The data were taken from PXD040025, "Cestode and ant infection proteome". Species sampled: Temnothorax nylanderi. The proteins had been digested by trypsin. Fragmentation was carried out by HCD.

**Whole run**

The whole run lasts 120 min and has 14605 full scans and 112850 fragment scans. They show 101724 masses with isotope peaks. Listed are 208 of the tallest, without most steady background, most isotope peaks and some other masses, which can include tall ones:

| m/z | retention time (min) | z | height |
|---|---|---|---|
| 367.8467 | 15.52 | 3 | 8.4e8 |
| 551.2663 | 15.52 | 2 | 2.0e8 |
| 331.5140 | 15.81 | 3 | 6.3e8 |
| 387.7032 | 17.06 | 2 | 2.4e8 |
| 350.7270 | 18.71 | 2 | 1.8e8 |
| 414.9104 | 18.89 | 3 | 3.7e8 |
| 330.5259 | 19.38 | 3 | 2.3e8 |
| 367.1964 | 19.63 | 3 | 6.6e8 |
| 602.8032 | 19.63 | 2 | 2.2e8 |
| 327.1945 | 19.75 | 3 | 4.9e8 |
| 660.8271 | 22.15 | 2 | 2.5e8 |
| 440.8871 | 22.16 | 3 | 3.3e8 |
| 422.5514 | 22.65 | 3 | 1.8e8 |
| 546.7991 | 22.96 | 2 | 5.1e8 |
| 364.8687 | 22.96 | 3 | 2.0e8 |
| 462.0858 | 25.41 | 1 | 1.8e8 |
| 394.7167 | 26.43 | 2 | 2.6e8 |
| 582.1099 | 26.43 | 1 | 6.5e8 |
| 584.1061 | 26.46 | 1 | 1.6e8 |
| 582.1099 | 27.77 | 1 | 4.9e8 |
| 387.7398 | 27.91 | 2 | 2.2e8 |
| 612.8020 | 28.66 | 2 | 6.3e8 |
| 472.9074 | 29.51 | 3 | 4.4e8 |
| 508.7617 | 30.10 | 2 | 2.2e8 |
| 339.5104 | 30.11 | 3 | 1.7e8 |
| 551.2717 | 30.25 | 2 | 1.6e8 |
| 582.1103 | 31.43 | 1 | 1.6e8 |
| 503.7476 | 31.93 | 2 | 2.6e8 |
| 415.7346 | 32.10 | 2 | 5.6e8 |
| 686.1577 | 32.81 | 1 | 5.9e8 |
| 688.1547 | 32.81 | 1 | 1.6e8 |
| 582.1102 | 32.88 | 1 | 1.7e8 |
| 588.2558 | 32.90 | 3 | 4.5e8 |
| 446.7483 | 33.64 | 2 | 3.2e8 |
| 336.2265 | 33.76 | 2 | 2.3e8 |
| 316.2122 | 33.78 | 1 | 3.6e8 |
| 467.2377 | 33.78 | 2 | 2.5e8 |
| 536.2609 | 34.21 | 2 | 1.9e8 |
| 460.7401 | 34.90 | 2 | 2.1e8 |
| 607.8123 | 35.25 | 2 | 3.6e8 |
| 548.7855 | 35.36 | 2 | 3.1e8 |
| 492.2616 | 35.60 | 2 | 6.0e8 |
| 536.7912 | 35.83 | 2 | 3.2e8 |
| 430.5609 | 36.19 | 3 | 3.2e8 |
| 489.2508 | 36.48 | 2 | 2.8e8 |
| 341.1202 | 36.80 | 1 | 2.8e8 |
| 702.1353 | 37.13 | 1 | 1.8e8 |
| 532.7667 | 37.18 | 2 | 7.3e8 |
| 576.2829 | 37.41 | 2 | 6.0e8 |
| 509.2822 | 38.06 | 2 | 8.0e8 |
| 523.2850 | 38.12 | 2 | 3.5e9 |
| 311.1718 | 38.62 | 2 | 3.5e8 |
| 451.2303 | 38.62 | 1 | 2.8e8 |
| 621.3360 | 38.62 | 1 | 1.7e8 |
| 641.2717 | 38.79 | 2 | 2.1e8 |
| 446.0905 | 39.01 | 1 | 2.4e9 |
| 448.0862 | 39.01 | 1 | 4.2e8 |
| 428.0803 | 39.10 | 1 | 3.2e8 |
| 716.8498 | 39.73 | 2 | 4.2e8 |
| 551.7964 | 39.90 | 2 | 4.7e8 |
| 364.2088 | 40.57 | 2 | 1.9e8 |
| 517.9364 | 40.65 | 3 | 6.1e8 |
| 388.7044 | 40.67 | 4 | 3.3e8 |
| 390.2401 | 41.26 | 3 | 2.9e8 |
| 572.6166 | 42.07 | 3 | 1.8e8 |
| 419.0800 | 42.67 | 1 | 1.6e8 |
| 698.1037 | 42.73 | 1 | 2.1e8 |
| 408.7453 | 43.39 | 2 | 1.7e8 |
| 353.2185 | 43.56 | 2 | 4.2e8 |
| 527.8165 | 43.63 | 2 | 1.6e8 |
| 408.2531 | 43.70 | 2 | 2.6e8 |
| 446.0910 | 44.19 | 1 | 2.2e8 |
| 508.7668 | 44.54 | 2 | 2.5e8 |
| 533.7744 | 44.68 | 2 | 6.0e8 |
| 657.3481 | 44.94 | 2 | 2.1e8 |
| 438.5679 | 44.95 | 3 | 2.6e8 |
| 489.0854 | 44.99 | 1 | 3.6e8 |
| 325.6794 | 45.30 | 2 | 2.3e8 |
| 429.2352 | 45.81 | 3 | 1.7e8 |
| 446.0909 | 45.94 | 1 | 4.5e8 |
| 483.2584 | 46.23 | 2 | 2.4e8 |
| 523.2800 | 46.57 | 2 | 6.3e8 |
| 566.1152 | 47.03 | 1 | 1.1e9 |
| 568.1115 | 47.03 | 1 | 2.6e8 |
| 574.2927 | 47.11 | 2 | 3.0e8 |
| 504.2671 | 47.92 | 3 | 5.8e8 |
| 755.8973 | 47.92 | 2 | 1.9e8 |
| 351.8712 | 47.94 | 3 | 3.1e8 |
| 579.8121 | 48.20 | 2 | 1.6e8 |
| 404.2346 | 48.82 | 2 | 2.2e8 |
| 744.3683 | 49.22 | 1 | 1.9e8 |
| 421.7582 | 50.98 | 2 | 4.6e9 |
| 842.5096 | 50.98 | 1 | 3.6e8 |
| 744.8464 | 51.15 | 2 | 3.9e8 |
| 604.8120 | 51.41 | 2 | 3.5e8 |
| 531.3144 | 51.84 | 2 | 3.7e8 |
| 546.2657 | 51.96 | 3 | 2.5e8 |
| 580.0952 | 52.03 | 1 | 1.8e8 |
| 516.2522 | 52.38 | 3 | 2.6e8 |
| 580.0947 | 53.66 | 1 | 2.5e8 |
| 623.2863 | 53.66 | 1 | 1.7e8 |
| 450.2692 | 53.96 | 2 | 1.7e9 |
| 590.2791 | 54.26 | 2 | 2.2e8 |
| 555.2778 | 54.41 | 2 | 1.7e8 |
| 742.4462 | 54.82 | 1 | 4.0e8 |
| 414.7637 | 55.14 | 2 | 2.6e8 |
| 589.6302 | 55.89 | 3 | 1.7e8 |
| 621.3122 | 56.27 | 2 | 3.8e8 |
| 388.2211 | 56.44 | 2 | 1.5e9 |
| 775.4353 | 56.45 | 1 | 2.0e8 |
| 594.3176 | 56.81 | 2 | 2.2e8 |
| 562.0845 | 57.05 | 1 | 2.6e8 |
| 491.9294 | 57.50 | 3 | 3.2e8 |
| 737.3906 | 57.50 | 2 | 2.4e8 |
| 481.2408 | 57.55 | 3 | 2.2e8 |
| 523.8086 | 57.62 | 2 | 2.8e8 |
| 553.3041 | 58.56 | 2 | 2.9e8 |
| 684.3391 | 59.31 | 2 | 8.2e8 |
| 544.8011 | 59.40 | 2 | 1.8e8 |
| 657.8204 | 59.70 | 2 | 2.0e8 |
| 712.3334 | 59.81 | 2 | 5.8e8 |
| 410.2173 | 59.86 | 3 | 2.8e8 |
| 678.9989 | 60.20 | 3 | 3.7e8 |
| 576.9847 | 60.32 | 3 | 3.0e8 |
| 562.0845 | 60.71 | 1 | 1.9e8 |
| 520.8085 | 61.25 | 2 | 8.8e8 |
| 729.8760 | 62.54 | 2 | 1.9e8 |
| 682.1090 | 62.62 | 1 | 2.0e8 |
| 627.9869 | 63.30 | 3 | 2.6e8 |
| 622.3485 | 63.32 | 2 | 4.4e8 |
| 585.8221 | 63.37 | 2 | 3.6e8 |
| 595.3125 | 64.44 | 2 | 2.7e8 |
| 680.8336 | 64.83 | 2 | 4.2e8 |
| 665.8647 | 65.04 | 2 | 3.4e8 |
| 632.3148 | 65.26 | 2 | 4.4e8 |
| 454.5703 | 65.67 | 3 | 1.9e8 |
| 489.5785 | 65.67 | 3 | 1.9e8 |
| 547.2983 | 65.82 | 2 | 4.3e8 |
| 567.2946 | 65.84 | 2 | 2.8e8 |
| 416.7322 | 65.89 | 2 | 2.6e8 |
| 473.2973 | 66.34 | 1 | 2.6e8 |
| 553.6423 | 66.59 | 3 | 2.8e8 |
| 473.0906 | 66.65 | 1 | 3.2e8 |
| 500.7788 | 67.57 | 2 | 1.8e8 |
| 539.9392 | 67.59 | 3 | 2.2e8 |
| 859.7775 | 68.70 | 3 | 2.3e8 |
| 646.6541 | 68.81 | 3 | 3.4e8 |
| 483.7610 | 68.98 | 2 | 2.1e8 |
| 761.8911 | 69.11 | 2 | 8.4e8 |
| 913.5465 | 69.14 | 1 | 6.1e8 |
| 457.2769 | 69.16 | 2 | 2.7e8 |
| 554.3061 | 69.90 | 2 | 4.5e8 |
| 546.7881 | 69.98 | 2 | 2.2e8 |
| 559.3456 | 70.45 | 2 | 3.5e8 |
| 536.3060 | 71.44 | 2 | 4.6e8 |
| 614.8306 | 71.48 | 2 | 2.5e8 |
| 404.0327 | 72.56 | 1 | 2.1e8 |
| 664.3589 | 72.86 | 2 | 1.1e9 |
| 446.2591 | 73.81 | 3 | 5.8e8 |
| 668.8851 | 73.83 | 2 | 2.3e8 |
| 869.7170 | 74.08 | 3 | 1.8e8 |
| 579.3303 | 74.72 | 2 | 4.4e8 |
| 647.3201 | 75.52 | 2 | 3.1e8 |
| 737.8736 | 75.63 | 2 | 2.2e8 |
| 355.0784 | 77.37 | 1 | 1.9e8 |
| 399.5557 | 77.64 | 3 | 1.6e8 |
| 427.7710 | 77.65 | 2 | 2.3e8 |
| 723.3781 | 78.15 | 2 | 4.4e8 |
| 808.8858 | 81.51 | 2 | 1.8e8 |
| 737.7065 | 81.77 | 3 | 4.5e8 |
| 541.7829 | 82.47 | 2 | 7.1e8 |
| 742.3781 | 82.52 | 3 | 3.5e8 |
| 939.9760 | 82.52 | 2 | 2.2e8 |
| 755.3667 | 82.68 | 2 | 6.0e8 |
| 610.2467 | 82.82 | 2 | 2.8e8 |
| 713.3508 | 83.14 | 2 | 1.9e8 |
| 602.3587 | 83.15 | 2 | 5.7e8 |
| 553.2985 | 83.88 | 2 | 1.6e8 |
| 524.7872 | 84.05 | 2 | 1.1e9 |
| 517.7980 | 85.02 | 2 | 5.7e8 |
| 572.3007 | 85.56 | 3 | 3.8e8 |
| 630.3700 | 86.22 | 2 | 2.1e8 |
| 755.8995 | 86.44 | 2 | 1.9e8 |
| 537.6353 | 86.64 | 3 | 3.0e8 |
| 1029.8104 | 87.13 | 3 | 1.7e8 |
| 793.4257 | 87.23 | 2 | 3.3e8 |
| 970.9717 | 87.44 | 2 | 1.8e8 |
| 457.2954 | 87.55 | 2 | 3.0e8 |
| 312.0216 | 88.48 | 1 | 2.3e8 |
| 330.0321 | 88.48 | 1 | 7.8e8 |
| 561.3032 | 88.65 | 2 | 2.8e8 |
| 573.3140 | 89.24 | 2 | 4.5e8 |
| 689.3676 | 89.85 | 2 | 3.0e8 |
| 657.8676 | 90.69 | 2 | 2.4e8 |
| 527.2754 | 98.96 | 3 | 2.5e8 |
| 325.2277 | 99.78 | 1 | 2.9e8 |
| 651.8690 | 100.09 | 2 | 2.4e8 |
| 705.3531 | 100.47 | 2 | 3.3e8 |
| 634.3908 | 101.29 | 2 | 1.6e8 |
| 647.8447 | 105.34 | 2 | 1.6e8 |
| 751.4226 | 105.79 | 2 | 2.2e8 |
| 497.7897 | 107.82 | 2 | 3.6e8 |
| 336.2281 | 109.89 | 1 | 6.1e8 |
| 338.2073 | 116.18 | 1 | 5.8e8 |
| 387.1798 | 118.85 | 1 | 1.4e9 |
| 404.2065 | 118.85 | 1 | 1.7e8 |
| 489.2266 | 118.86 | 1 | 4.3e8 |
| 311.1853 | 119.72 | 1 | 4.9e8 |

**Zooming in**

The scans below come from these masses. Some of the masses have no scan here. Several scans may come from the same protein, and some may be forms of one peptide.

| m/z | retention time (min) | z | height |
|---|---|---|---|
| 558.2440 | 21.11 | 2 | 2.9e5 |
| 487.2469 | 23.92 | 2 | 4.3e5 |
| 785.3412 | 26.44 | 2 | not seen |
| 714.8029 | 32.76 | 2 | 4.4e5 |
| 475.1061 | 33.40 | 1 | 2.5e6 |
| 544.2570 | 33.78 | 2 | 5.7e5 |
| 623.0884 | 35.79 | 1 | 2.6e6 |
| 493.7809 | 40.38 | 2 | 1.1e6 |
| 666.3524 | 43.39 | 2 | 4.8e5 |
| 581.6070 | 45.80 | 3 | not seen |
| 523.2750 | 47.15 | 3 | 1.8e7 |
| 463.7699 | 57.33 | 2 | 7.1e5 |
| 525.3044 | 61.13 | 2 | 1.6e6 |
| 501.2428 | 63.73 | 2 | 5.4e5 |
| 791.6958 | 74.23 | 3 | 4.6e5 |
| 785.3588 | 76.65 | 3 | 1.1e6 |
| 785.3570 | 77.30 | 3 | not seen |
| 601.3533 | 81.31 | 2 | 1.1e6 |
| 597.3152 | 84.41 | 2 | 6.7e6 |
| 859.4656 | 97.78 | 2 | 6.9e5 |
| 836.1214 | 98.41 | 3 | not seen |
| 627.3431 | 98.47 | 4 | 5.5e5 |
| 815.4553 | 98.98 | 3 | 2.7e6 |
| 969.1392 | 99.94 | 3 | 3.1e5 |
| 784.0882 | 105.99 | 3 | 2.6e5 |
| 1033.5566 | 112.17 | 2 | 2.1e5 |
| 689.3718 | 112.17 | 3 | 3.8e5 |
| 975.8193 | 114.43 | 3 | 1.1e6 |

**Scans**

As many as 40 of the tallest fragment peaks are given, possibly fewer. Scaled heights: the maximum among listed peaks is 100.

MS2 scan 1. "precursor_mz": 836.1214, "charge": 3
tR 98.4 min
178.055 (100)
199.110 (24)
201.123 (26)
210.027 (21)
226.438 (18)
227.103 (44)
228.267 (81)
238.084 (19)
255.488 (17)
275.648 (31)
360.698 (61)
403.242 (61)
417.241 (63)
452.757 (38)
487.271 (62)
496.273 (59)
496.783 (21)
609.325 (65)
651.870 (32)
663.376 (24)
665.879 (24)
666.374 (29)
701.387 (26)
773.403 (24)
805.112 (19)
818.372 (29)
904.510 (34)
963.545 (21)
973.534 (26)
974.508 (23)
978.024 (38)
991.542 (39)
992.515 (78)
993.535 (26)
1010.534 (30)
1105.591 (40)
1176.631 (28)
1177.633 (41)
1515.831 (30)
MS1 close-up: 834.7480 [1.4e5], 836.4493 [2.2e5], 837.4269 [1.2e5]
Plausible peptides:
#1 RGQAHLGLASPEIAINDFQEVLK 90%
Source protein: GMP reductase (DBV15_01686, A0A4S2L6S8, Temnothorax longispinosus)
Annotation: y8 = 992.515, b12^2 = 609.325, b8^2 = 417.241, b10-18^2 = 487.271, b7^2 = 360.698, b10^2 = 496.273, int. PE = 227.103, y9 = 1105.591, b10 = 991.542, b9^2 = 452.757, b9 = 904.510, b5^2 = 275.648, y13 = 1515.831, y10 = 1176.631, b14^2 = 701.387, b10-18 = 973.534, b6 = 663.376, int. PE-28 = 199.110, b10-17 = 974.508, a10 = 963.545

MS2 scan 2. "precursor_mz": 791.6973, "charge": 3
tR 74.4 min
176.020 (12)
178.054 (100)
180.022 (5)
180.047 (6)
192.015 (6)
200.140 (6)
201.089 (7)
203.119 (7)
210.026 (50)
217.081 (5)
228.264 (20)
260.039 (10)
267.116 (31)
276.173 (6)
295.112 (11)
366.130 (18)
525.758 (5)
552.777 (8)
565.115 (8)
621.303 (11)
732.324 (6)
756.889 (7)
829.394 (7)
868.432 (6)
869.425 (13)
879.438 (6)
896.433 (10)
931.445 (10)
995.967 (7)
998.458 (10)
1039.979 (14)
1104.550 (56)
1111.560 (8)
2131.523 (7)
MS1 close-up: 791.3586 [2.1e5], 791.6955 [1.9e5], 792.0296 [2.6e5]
Plausible peptides:
#1 M[Oxidation]FSEAYDTGLHPQEFVNNTR at M+1 90%
Source protein: ATP-citrate synthase (DBV15_03910, A0A4S2KU81, Temnothorax longispinosus)
Annotation: y9 = 1104.550, a2 = 267.116, y10^2 = 621.303, b2 = 295.112, y16^2 = 931.445, y9^2 = 552.777, y17^2 = 995.967, y13^2 = 756.889, y7 = 879.438

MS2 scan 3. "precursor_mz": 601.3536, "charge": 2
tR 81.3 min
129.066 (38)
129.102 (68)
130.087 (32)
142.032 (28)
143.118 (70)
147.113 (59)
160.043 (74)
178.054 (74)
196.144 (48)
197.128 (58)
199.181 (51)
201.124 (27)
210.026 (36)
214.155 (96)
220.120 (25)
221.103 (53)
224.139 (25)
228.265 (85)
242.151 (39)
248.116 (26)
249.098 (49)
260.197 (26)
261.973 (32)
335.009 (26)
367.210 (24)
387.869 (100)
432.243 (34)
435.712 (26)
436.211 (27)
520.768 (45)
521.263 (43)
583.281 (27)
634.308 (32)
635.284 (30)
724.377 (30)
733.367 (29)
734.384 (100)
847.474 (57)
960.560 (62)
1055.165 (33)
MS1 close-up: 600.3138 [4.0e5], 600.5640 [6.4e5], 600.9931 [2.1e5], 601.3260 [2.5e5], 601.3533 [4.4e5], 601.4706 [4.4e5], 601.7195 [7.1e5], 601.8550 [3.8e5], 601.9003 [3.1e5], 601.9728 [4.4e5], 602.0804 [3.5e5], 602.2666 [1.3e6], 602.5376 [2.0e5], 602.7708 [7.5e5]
Plausible peptides:
#1 QILIC[Carbamidomethyl]NSLIK 99%
Source protein: GMP reductase (DBV15_01686, A0A4S2L6S8, Temnothorax longispinosus)
Annotation: y6 = 734.384, a2 = 214.155, y1-18 = 129.102, y8 = 960.560, y1 = 147.113, y7 = 847.474, b2 = 242.151, y1-17 = 130.087, b6-18 = 724.377, y2 = 260.197, b2-18 = 224.139

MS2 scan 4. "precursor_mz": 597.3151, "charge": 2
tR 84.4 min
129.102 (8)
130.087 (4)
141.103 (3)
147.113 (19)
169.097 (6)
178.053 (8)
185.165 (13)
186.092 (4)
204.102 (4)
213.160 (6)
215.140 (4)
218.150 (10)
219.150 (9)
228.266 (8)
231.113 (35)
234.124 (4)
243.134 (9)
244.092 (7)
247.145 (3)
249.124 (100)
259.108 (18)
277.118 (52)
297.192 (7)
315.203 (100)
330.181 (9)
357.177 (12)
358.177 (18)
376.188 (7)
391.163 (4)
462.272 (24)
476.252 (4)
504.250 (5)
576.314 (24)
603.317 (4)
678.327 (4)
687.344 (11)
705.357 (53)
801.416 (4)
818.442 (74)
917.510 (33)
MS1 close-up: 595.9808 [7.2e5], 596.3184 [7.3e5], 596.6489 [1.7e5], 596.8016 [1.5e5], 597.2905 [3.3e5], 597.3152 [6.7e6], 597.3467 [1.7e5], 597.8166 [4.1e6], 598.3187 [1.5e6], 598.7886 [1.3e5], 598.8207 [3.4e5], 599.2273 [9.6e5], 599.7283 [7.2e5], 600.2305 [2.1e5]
Plausible peptides:
#1 EFVLENFPAK 99%
Source protein: ATP-citrate synthase (DBV15_03910, A0A4S2KU81, Temnothorax longispinosus)
Annotation: a2 = 249.124, y3 = 315.203, y7 = 818.442, y6 = 705.357, b2 = 277.118, y8 = 917.510, y5 = 576.314, y4 = 462.272, y1 = 147.113, b2-18 = 259.108, b3-18 = 358.177, int. VL-28 = 185.165, int. LEN = 357.177, y6-18 = 687.344, y2 = 218.150, int. FV-28 = 219.150, int. LE = 243.134, y1-18 = 129.102, y3-18 = 297.192, b3 = 376.188, int. EN = 244.092, int. VL = 213.160, int. PA = 169.097, int. LE-28 = 215.140, y1-17 = 130.087, int. ENF = 391.163, y7-17 = 801.416, int. FV = 247.145, int. PA-28 = 141.103

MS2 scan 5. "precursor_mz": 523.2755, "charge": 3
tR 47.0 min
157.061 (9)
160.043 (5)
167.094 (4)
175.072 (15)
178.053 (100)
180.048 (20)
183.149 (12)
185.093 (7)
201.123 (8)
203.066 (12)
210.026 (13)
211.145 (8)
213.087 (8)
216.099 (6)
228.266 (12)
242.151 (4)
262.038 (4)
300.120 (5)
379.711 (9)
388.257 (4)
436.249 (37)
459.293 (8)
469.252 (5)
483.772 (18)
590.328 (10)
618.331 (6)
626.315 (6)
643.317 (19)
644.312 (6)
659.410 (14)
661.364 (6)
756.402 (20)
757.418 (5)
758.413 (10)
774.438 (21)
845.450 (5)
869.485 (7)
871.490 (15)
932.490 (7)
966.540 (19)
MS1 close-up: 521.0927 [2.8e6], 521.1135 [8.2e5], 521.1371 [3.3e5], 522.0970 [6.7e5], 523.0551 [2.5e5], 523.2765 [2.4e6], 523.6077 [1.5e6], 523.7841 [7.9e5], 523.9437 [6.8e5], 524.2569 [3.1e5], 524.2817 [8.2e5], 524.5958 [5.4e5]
Plausible peptides: no confident match

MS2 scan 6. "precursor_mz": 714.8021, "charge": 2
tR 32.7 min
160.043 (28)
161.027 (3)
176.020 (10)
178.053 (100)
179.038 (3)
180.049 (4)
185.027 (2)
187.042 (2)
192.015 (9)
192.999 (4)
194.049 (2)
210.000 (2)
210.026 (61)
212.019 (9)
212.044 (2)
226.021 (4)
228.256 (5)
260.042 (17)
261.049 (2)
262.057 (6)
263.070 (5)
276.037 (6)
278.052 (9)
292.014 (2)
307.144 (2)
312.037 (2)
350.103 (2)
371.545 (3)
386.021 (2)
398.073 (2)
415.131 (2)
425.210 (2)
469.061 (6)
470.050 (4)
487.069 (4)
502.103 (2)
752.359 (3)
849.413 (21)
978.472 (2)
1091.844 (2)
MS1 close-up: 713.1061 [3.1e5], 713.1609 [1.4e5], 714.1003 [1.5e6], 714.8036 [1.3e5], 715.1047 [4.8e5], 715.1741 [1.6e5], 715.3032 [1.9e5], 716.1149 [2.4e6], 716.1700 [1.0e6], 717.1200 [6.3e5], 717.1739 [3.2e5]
Plausible peptides:
#1 M[Oxidation]DSTEPPYSETR 90%
Source protein: Elongation factor 1-alpha (LOC112467853, A0A6J1RIH7, Temnothorax curvispinosus)
Annotation: y7 = 849.413, b2 = 263.070, y6 = 752.359, y7^2 = 425.210, b3 = 350.103

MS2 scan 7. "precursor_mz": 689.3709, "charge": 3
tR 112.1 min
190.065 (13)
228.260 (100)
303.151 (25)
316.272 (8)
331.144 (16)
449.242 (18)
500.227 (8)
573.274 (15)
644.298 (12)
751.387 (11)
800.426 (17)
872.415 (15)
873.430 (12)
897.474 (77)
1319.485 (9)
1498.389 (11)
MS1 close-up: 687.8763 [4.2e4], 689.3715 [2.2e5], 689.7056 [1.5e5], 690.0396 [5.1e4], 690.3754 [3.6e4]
Plausible peptides:
#1 [Carbamidomethyl]-C[Carbamidomethyl]LIEALDAILPPSRPTDK 40%
#2 anything else 60%
Source protein: Elongation factor 1-alpha (LOC112467853, A0A6J1RIH7, Temnothorax curvispinosus), if the peptide is right
Annotation: y8 = 897.474, a2 = 303.151, y8^2 = 449.242, y7 = 800.426, b2 = 331.144, b7 = 872.415, b4 = 573.274, a1 = 190.065, b5 = 644.298

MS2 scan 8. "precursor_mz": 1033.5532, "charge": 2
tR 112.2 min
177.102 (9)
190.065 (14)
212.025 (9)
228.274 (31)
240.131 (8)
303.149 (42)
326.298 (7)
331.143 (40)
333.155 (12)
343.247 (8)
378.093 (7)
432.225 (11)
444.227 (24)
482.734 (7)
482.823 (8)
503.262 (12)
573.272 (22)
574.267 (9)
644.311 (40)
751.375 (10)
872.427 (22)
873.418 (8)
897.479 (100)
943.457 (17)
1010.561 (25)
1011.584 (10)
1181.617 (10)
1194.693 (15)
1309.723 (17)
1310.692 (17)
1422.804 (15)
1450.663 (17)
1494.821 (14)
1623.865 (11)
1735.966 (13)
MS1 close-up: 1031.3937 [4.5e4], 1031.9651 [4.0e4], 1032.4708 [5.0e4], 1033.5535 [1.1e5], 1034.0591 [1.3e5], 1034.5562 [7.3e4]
Plausible peptides:
#1 [Carbamidomethyl]-C[Carbamidomethyl]LIEALDAILPPSRPTDK 75%
#2 anything else 25%
Source protein: Elongation factor 1-alpha (LOC112467853, A0A6J1RIH7, Temnothorax curvispinosus), if the peptide is right
Annotation: y8 = 897.479, a2 = 303.149, b2 = 331.143, b5 = 644.311, y9 = 1010.561, b3 = 444.227, b7 = 872.427, b4 = 573.272, b8 = 943.457, y12 = 1309.723, y13 = 1422.804, y11 = 1194.693, a1 = 190.065, y16 = 1735.966

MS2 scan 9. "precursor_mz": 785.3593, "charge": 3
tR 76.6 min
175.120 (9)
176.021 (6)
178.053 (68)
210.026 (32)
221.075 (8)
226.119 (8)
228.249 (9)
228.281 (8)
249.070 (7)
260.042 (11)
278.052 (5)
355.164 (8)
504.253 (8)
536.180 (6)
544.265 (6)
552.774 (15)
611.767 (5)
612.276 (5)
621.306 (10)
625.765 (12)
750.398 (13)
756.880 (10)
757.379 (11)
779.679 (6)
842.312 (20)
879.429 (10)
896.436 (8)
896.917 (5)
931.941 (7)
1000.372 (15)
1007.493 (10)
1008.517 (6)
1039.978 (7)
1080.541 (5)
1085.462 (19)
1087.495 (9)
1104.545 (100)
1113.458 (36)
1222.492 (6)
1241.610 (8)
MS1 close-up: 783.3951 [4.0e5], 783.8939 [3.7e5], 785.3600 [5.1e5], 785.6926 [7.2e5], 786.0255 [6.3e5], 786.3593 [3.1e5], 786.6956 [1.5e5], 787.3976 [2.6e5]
Plausible peptides:
#1 M[Oxidation]FSEAYD[Dehydrated]TGLHPQEFVNNTR 15%
#2 M[Oxidation]FS[Dehydrated]EAYDTGLHPQEFVNNTR 15%
#3 M[Oxidation]FSE[Dehydrated]AYDTGLHPQEFVNNTR 10%
#4 anything else 60%
The fragments leave the site open.
Source protein: ATP-citrate synthase (DBV15_03910, A0A4S2KU81, Temnothorax longispinosus), if the peptide is right
Annotation (first sequence): y9 = 1104.545, b10 = 1113.458, b7 = 842.312, a10 = 1085.462, b9 = 1000.372, y9^2 = 552.774, y6 = 750.398, b11^2 = 625.765, y13^2 isotope = 757.379, y8 = 1007.493, y7 = 879.429, y13^2 = 756.880, y10^2 = 621.306, y1 = 175.120, int. PQE = 355.164, y4 = 504.253, y10 = 1241.610, int. PQ = 226.119, precursor-17^3 = 779.679, y9-17^2 = 544.265

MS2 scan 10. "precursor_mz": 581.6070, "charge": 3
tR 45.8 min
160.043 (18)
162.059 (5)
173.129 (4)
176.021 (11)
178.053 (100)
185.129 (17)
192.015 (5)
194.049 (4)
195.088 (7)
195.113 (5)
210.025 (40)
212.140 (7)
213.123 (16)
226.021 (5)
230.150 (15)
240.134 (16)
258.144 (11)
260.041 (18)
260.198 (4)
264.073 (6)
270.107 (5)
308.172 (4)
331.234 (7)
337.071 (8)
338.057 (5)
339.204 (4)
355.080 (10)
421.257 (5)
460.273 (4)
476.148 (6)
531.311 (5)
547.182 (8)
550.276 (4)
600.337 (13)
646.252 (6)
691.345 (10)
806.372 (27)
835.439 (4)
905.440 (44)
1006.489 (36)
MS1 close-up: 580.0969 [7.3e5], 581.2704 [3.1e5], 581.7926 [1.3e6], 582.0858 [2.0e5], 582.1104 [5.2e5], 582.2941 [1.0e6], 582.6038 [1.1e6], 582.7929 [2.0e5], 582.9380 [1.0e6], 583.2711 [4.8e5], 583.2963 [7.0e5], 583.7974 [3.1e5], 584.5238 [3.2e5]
Plausible peptides:
#1 GHIIADGGC[Carbamidomethyl]TC[Carbamidomethyl]PGDLAK at M+1 75%
#2 anything else 25%
Source protein: GMP reductase (DBV15_01686, A0A4S2L6S8, Temnothorax longispinosus), if the peptide is right
Annotation: y6 = 600.337, y3 = 331.234, b2 = 195.088, b4 = 421.257, b3 = 308.172

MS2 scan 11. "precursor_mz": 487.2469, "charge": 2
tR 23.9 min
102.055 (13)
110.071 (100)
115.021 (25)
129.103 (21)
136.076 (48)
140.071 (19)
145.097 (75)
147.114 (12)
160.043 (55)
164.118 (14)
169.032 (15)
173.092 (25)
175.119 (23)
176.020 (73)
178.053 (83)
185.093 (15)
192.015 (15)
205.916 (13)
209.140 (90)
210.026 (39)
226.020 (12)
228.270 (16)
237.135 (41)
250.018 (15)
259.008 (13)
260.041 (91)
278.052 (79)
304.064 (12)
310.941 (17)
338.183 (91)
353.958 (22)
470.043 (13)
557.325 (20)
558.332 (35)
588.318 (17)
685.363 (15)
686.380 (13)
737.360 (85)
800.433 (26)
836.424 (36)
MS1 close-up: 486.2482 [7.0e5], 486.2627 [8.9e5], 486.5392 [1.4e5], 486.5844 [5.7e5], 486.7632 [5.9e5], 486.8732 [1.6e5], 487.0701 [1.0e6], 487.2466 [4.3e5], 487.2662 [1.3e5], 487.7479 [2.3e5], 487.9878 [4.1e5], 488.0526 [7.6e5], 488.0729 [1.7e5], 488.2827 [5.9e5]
Plausible peptides:
#1 HVGGVADYR 65%
#2 anything else 35%
Source protein: GMP reductase (DBV15_01686, A0A4S2L6S8, Temnothorax longispinosus), if the peptide is right
Annotation: Imm-H = 110.071, y2 = 338.183, a2 = 209.140, y7 = 737.360, Imm-Y = 136.076, b2 = 237.135, y8 = 836.424, y1 = 175.119

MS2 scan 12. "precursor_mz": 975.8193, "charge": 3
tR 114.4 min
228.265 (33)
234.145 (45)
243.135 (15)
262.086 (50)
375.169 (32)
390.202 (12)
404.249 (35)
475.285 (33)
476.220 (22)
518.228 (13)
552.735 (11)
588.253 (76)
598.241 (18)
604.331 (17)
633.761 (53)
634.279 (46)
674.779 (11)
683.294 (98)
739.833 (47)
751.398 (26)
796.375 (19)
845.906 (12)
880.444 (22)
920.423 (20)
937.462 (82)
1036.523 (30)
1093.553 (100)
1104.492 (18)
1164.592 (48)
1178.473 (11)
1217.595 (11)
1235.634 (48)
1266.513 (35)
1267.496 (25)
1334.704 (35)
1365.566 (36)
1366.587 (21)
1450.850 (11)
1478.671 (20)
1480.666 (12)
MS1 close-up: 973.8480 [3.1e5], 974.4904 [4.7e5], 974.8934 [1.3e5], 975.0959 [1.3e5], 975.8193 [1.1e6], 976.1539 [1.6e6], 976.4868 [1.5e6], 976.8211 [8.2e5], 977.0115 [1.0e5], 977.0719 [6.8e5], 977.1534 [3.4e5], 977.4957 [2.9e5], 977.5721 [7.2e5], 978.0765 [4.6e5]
Plausible peptides:
#1 N[Deamidated]MITGTSQADC[Carbamidomethyl]AVLIVAAGIGEFEAGISK at M+1 85%
#2 anything else 15%
Source protein: a variant or close relative of Elongation factor 1-alpha (LOC112467853, A0A6J1RIH7, Temnothorax curvispinosus)
Annotation: y9 = 937.462, y2 = 234.145, y4 = 404.249, y5 = 475.285, y7 = 751.398, y8 = 880.444, y6 = 604.331, b5 = 518.228

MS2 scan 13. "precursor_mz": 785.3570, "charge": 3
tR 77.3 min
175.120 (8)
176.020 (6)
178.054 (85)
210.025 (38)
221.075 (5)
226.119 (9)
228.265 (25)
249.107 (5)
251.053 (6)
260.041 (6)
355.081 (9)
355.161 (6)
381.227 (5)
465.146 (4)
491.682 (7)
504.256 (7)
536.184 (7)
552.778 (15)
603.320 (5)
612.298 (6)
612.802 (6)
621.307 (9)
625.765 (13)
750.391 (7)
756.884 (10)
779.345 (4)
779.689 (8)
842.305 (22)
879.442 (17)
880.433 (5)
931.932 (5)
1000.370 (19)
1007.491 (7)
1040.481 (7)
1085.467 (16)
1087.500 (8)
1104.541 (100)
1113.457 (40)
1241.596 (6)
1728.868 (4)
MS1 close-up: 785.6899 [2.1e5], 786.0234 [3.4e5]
Plausible peptides:
#1 M[Oxidation]FSEAYD[Dehydrated]TGLHPQEFVNNTR 35%
#2 M[Oxidation]FS[Dehydrated]EAYDTGLHPQEFVNNTR 30%
#3 M[Oxidation]FSE[Dehydrated]AYDTGLHPQEFVNNTR 20%
#4 anything else 15%
The fragments leave the site open.
Source protein: ATP-citrate synthase (DBV15_03910, A0A4S2KU81, Temnothorax longispinosus)
Annotation (first sequence): y9 = 1104.541, b10 = 1113.457, b7 = 842.305, b9 = 1000.370, y7 = 879.442, a10 = 1085.467, y9^2 = 552.778, b11^2 = 625.765, y13^2 = 756.884, y10^2 = 621.307, int. PQ = 226.119, y9-17 = 1087.500, y1 = 175.120, precursor-17^3 = 779.689, y8 = 1007.491, y4 = 504.256, y6 = 750.391, y10-17^2 = 612.802, y10 = 1241.596, y10-18^2 = 612.298, int. PQE = 355.161, y5 = 603.320, precursor-18^3 = 779.345

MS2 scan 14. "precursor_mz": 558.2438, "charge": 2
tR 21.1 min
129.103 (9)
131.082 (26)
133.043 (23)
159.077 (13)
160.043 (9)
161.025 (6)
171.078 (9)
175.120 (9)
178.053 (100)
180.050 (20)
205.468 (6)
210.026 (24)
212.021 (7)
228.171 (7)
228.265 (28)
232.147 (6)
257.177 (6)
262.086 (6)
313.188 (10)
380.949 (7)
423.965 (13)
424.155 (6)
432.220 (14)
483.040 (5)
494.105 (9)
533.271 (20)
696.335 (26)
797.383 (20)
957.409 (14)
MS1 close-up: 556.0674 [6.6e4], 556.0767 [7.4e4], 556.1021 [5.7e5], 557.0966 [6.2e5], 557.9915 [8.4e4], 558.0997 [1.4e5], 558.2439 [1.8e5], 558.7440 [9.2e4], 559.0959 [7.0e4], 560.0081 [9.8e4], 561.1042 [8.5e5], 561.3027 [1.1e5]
Plausible peptides:
#1 SAC[Carbamidomethyl]TYTGAER 99%
Source protein: GMP reductase (DBV15_01686, A0A4S2L6S8, Temnothorax longispinosus)
Annotation: y6 = 696.335, a2 = 131.082, Imm-C(cam) = 133.043, y7 = 797.383, y5 = 533.271, y8 = 957.409, y4 = 432.220, b2 = 159.077, y1 = 175.120

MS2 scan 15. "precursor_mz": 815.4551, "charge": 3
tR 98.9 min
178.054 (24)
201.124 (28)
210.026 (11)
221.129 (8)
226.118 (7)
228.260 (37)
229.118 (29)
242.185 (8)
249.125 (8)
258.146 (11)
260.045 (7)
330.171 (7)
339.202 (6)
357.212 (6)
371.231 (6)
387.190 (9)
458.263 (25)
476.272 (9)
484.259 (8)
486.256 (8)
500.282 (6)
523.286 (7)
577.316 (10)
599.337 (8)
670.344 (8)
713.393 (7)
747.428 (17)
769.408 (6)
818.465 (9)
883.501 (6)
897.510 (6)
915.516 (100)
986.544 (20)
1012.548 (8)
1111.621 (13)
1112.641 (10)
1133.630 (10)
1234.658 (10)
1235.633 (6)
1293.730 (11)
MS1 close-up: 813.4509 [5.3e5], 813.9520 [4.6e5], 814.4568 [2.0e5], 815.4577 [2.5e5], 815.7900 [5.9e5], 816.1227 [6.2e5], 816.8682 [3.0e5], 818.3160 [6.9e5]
Plausible peptides:
#1 VETGVLKPGMVVTFAPAGLTTEVK 99%
Source protein: Elongation factor 1-alpha (LOC112467853, A0A6J1RIH7, Temnothorax curvispinosus)
Annotation: y9 = 915.516, b2 = 229.118, a2 = 201.124, y9^2 = 458.263, y10 = 986.544, y7 = 747.428, b11 = 1111.621, b13-18 = 1293.730, int. TGV = 258.146, y12 = 1234.658, y5 = 577.316, y11 = 1133.630, y8 = 818.465, y4 = 476.272, b4 = 387.190, int. TF = 249.125, int. TF-28 = 221.129, b5 = 486.256, int. PGMVV = 484.259, b10 = 1012.548, int. LK = 242.185, b6 = 599.337, int. PAG = 226.118, b3 = 330.171, int. PAGL = 339.202, int. TGVL = 371.231, y9-18 = 897.510, y3-18 = 357.212

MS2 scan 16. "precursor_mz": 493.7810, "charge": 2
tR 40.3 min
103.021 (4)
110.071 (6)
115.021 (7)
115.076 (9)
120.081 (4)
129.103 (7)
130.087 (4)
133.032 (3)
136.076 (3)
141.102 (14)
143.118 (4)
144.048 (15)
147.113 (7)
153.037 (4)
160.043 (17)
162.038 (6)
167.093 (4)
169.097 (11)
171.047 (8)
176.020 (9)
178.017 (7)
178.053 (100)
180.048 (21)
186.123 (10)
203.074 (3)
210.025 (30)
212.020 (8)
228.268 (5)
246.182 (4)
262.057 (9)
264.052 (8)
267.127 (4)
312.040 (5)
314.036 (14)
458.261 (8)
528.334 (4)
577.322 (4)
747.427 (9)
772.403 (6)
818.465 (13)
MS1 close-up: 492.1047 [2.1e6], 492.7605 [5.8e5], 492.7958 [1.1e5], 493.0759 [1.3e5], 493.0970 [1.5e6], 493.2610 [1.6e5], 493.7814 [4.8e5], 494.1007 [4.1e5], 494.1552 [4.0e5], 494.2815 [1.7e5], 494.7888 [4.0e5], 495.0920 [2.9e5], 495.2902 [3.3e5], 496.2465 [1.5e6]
Compared with scan 15, this peptide measures about 1457.80 Da lighter. Recurring here: that scan's y5, y7, y8 and y9^2.
Plausible peptides:
#1 APAGLTTEVK 99%
Source protein: Elongation factor 1-alpha (LOC112467853, A0A6J1RIH7, Temnothorax curvispinosus)
Annotation: a2 = 141.102, y8 = 818.465, b2 = 169.097, y7 = 747.427, y9^2 = 458.261, y1-18 = 129.103, y1 = 147.113, y5 = 577.322, y2 = 246.182, y1-17 = 130.087

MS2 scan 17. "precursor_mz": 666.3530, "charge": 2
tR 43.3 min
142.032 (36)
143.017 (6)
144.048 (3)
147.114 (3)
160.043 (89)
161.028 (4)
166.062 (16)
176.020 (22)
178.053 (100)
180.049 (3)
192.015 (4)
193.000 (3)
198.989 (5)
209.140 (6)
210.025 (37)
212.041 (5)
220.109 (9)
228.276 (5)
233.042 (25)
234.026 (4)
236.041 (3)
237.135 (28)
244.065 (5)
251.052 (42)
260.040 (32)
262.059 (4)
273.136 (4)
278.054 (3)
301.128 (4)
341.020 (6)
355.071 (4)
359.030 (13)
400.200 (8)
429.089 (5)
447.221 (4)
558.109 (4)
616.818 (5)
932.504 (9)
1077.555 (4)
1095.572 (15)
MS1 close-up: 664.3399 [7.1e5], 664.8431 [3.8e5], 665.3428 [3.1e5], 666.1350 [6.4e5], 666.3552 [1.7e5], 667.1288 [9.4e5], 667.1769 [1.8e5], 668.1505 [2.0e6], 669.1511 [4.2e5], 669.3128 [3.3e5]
Plausible peptides:
#1 VHYTGTLLNGEK 85%
#2 anything else 15%
Source protein: GMP reductase (DBV15_01686, A0A4S2L6S8, Temnothorax longispinosus)
Annotation: b2 = 237.135, y10 = 1095.572, y9 = 932.504, b3 = 400.200, a2 = 209.140, y11^2 = 616.818, y10-18 = 1077.555, y4 = 447.221, y1 = 147.114

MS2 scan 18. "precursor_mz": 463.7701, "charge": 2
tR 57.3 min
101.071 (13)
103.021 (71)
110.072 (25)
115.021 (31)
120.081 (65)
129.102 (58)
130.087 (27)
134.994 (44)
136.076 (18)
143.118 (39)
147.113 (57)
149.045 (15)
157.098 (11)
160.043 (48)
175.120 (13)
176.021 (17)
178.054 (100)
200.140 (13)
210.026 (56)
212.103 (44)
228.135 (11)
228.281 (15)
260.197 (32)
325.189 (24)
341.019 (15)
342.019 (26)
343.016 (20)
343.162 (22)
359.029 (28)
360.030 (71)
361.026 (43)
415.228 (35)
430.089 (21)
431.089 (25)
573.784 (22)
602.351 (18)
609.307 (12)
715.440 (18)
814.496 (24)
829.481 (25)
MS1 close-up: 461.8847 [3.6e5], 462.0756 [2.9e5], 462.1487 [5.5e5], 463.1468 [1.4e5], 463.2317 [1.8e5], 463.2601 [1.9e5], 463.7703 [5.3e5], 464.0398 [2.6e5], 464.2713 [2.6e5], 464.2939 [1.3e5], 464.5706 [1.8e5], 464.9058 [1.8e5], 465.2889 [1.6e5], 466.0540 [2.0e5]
Plausible peptides:
#1 PNIINDIK 99%
Source protein: GMP reductase (DBV15_01686, A0A4S2L6S8, Temnothorax longispinosus)
Annotation: y1-18 = 129.102, y1 = 147.113, b2 = 212.103, y2 = 260.197, y1-17 = 130.087, y7 = 829.481, b3 = 325.189, y5 = 602.351, y6 = 715.440

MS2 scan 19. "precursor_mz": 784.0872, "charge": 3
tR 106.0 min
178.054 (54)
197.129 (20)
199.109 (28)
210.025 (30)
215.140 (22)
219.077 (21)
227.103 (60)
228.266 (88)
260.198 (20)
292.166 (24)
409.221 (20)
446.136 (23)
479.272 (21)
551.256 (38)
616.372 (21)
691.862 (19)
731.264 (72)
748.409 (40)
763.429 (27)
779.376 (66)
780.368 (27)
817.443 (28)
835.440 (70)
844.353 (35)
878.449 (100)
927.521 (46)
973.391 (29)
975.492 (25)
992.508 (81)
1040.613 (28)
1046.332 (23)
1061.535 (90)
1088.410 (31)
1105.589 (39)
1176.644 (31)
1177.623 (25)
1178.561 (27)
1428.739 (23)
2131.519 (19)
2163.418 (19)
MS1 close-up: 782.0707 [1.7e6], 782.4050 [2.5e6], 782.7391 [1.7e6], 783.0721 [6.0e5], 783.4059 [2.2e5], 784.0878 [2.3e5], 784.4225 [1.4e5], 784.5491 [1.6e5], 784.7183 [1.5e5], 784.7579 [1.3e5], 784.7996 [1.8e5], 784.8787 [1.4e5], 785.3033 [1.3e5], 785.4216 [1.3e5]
Against scan 1, this peptide measures about 156.10 Da lighter. The peaks in common include scan 1's y8, y9 and y10. Shifted by that mass: scan 1's b9 to 748.409 (b8 here), b10 to 835.440 (b9 here).
Plausible peptides:
#1 GQAHLGLASPEIAINDFQEVLK 90%
Source protein: GMP reductase (DBV15_01686, A0A4S2L6S8, Temnothorax longispinosus)
Annotation: y7 = 878.449, b11 = 1061.535, y8 = 992.508, b9 = 835.440, b8 = 748.409, y9 = 1105.589, y10 = 1176.644, b9-18 = 817.443, y6 = 763.429, y8-17 = 975.492, y5 = 616.372, b9-18^2 = 409.221, y2 = 260.198

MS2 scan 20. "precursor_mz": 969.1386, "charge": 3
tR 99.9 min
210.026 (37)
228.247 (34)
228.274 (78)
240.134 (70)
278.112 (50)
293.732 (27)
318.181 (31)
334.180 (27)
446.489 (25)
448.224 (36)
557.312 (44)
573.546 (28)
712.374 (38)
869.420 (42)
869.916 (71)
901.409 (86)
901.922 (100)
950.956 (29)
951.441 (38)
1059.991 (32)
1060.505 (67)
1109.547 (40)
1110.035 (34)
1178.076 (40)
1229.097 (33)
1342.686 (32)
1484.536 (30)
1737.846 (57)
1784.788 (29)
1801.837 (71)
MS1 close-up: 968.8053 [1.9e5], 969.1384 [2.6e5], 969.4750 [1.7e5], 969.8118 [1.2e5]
Plausible peptides:
#1 IGYNPAAVAFVPISGWHGDNM[Oxidation]LEQSSK at M+1 55%
#2 anything else 45%
Source protein: Elongation factor 1-alpha (LOC112467853, A0A6J1RIH7, Temnothorax curvispinosus), if the peptide is right
Annotation: y16 = 1801.837, y10-64 = 1060.505, y16-64 = 1737.846, int. PAAVAF = 557.312, y20^2 = 1109.547, b4 = 448.224, y23^2 = 1229.097, y17^2 = 950.956, b3 = 334.180

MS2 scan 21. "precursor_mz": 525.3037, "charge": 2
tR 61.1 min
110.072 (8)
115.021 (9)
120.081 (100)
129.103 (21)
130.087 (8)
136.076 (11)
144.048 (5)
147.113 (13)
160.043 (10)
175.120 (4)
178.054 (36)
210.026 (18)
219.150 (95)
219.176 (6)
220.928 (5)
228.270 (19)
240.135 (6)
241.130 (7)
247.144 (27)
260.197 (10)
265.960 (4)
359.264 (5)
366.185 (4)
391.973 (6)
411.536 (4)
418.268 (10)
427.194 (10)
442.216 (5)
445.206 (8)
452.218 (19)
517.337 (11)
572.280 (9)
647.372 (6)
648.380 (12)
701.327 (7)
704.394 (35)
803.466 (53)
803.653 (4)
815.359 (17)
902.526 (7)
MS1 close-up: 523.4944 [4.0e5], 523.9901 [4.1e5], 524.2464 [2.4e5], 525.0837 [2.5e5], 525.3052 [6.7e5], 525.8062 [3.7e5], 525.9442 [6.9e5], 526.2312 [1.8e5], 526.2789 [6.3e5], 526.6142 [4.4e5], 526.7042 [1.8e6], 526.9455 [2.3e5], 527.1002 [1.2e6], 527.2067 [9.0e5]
Plausible peptides:
#1 FVVGSNSVIK 99%
Source protein: GMP reductase (DBV15_01686, A0A4S2L6S8, Temnothorax longispinosus)
Annotation: Imm-F = 120.081, a2 = 219.150, y8 = 803.466, y7 = 704.394, b2 = 247.144, y1-18 = 129.103, y1 = 147.113, y2 = 260.197, y1-17 = 130.087, y9 = 902.526, y6 = 647.372, y3 = 359.264

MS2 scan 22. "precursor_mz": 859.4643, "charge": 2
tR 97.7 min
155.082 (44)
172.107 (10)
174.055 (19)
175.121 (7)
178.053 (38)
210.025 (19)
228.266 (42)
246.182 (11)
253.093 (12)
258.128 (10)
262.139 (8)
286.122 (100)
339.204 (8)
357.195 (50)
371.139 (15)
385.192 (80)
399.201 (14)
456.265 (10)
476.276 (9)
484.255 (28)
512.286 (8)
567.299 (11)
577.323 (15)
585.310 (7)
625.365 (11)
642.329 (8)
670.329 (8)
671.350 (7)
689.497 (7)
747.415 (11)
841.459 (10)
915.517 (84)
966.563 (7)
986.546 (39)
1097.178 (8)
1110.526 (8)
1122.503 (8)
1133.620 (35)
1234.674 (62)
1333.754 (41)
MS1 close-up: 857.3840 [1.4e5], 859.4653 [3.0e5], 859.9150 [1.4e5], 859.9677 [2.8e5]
Compared with scan 15, the neutral mass is about 726.43 Da lighter. The peaks in common include scan 15's y4, y5, y7, y9, y10, y11 and y12. Shifted by that mass: that scan's b10 to 286.122 (b3 here), b11 to 385.192 (b4 here).
Plausible peptides:
#1 PGMVVTFAPAGLTTEVK 99%
Source protein: Elongation factor 1-alpha (LOC112467853, A0A6J1RIH7, Temnothorax curvispinosus)
Annotation: b3 = 286.122, y9 = 915.517, b4 = 385.192, y12 = 1234.674, a4 = 357.195, b2 = 155.082, y13 = 1333.754, y10 = 986.546, y11 = 1133.620, b5 = 484.255, y5 = 577.323, b6-18 = 567.299, y2 = 246.182, y7 = 747.415, a3 = 258.128, a5 = 456.265, y4 = 476.276, int. PAGL = 339.204, b6 = 585.310

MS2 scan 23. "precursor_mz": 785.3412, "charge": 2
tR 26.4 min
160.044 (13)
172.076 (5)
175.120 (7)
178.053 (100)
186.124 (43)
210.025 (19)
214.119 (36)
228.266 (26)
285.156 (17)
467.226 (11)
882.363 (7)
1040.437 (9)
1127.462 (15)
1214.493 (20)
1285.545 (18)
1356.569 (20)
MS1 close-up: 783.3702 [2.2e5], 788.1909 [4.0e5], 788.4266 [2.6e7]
Plausible peptides:
#1 NVAASSGTGNEDYER 99%
Source protein: GMP reductase (DBV15_01686, A0A4S2L6S8, Temnothorax longispinosus)
Annotation: a2 = 186.124, b2 = 214.119, y13 = 1356.569, y11 = 1214.493, b3 = 285.156, y10 = 1127.462, y3 = 467.226, y9 = 1040.437, y1 = 175.120, y7 = 882.363

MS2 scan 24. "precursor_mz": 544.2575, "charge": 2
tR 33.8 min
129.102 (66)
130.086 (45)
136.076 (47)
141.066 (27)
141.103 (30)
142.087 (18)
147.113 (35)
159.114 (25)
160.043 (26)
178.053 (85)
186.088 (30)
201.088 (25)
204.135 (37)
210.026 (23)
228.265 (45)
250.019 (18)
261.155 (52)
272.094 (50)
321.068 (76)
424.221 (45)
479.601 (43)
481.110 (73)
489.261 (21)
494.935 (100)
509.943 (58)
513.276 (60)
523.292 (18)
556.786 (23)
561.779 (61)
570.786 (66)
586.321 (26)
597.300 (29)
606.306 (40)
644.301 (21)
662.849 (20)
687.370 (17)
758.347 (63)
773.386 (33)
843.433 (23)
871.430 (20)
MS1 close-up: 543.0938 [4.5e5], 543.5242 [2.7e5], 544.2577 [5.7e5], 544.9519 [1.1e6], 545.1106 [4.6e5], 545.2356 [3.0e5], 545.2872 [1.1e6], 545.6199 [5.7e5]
Plausible peptides:
#1 GGAESYVYNK 99%
Source protein: Cysteine-rich protein 1-like (LOC112463918, A0A6J1R0M4, Temnothorax curvispinosus)
Annotation: y1-18 = 129.102, y2 = 261.155, Imm-Y = 136.076, y1-17 = 130.086, y3 = 424.221, y1 = 147.113, y6 = 773.386, b3 = 186.088, y4 = 523.292

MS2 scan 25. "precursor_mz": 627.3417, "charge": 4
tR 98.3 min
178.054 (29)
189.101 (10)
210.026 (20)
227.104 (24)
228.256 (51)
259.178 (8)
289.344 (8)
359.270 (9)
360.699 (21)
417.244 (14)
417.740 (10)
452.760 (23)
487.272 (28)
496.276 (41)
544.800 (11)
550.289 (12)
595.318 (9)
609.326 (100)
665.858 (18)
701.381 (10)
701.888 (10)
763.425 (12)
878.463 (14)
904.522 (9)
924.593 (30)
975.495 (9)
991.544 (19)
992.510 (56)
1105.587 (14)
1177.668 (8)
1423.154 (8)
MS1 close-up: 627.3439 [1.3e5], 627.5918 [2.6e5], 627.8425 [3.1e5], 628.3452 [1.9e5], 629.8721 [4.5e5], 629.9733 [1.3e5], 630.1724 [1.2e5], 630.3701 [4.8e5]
Same neutral mass as scan 1, in a different charge state and at about the same time. The peaks in common include scan 1's b9, b9^2, b10, b10^2, b12^2, b14^2, y8 and y9.
Plausible peptides:
#1 RGQAHLGLASPEIAINDFQEVLK 99%
Source protein: GMP reductase (DBV15_01686, A0A4S2L6S8, Temnothorax longispinosus)
Annotation: b12^2 = 609.326, y8 = 992.510, b10^2 = 496.276, b10-18^2 = 487.272, int. PE = 227.104, b9^2 = 452.760, b7^2 = 360.699, b10 = 991.544, b13^2 = 665.858, y7 = 878.463, y9 = 1105.587, b8^2 = 417.244, b5 = 550.289, y6 = 763.425, b11^2 = 544.800, b14^2 isotope = 701.888, b14^2 = 701.381, y3 = 359.270, y8-17 = 975.495, b9 = 904.522

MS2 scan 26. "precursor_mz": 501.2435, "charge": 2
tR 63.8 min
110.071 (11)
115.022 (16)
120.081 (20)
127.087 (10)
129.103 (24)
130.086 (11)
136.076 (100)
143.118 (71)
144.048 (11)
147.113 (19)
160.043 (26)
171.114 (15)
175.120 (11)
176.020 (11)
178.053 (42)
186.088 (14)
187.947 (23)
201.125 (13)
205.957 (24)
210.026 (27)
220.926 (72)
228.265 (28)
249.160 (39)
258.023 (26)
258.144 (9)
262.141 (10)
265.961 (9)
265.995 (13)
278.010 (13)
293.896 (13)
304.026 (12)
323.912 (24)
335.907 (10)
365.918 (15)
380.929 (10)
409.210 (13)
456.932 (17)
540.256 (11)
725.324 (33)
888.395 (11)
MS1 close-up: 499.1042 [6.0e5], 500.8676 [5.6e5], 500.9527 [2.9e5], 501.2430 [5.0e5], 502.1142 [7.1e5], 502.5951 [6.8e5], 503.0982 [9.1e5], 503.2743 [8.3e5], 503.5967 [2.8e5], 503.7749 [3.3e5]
Plausible peptides:
#1 LYANMFDK 99%
Source protein: GMP reductase (DBV15_01686, A0A4S2L6S8, Temnothorax longispinosus)
Annotation: Imm-Y = 136.076, a2 = 249.160, y1-18 = 129.103, Imm-F = 120.081, y1 = 147.113, y3 = 409.210, y7 = 888.395, y4 = 540.256, y1-17 = 130.086, y2 = 262.141

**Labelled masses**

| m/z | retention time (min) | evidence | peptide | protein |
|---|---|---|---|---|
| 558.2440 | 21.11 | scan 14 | SAC[Carbamidomethyl]TYTGAER | GMP reductase (A0A4S2L6S8) |
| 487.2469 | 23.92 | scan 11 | HVGGVADYR (uncertain) | GMP reductase (A0A4S2L6S8), if the peptide is right |
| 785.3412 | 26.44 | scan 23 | NVAASSGTGNEDYER | GMP reductase (A0A4S2L6S8) |
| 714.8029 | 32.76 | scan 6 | M[Oxidation]DSTEPPYSETR | Elongation factor 1-alpha (A0A6J1RIH7) |
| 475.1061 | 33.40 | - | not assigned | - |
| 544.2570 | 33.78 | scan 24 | GGAESYVYNK | Cysteine-rich protein 1-like (A0A6J1R0M4) |
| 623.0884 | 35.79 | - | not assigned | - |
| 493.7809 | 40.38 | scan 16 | APAGLTTEVK | Elongation factor 1-alpha (A0A6J1RIH7) |
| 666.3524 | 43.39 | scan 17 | VHYTGTLLNGEK | GMP reductase (A0A4S2L6S8) |
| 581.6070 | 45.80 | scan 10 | GHIIADGGC[Carbamidomethyl]TC[Carbamidomethyl]PGDLAK at M+1 (uncertain) | GMP reductase (A0A4S2L6S8), if the peptide is right |
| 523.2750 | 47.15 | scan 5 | not assigned | - |
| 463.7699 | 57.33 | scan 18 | PNIINDIK | GMP reductase (A0A4S2L6S8) |
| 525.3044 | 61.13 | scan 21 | FVVGSNSVIK | GMP reductase (A0A4S2L6S8) |
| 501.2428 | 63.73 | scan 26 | LYANMFDK | GMP reductase (A0A4S2L6S8) |
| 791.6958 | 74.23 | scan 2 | M[Oxidation]FSEAYDTGLHPQEFVNNTR at M+1 | ATP-citrate synthase (A0A4S2KU81) |
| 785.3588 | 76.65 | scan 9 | M[Oxidation]FSEAYD[Dehydrated]TGLHPQEFVNNTR (only a guess) | ATP-citrate synthase (A0A4S2KU81), if the peptide is right |
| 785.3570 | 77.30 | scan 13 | M[Oxidation]FSEAYD[Dehydrated]TGLHPQEFVNNTR (site uncertain) | ATP-citrate synthase (A0A4S2KU81) |
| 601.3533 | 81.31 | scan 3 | QILIC[Carbamidomethyl]NSLIK | GMP reductase (A0A4S2L6S8) |
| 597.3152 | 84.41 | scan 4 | EFVLENFPAK | ATP-citrate synthase (A0A4S2KU81) |
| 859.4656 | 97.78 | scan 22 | PGMVVTFAPAGLTTEVK | Elongation factor 1-alpha (A0A6J1RIH7) |
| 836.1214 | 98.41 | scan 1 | RGQAHLGLASPEIAINDFQEVLK | GMP reductase (A0A4S2L6S8) |
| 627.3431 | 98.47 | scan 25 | RGQAHLGLASPEIAINDFQEVLK | GMP reductase (A0A4S2L6S8) |
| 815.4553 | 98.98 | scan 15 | VETGVLKPGMVVTFAPAGLTTEVK | Elongation factor 1-alpha (A0A6J1RIH7) |
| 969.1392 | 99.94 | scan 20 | IGYNPAAVAFVPISGWHGDNM[Oxidation]LEQSSK at M+1 (uncertain) | Elongation factor 1-alpha (A0A6J1RIH7), if the peptide is right |
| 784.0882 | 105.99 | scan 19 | GQAHLGLASPEIAINDFQEVLK | GMP reductase (A0A4S2L6S8) |
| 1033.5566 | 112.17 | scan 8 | [Carbamidomethyl]-C[Carbamidomethyl]LIEALDAILPPSRPTDK (uncertain) | Elongation factor 1-alpha (A0A6J1RIH7), if the peptide is right |
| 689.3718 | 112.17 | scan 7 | [Carbamidomethyl]-C[Carbamidomethyl]LIEALDAILPPSRPTDK (only a guess) | Elongation factor 1-alpha (A0A6J1RIH7), if the peptide is right |
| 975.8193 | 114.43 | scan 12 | N[Deamidated]MITGTSQADC[Carbamidomethyl]AVLIVAAGIGEFEAGISK at M+1 | a variant or close relative of Elongation factor 1-alpha (A0A6J1RIH7) |

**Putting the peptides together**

- Scans 1, 3, 14, 17, 18, 19, 21, 23, 25 and 26: 9 peptides of GMP reductase (DBV15_01686, A0A4S2L6S8, Temnothorax longispinosus). These scans cover residues 87-98, 111-120, 268-290, 301-310, 319-326, 456-463, 552-566 and 768-777 of its 845 residues. Scans 10 and 11 may belong here too.
- Scans 2, 4 and 13: 2 peptides of ATP-citrate synthase (DBV15_03910, A0A4S2KU81, Temnothorax longispinosus). These scans cover residues 933-952 and 980-989 of its 1092 residues. Scan 9 may belong here too.
- Scans 6, 12, 15, 16 and 22: 5 peptides of Elongation factor 1-alpha (LOC112467853, A0A6J1RIH7, Temnothorax curvispinosus) or of its close relatives. Scans 7, 8 and 20 may belong here too.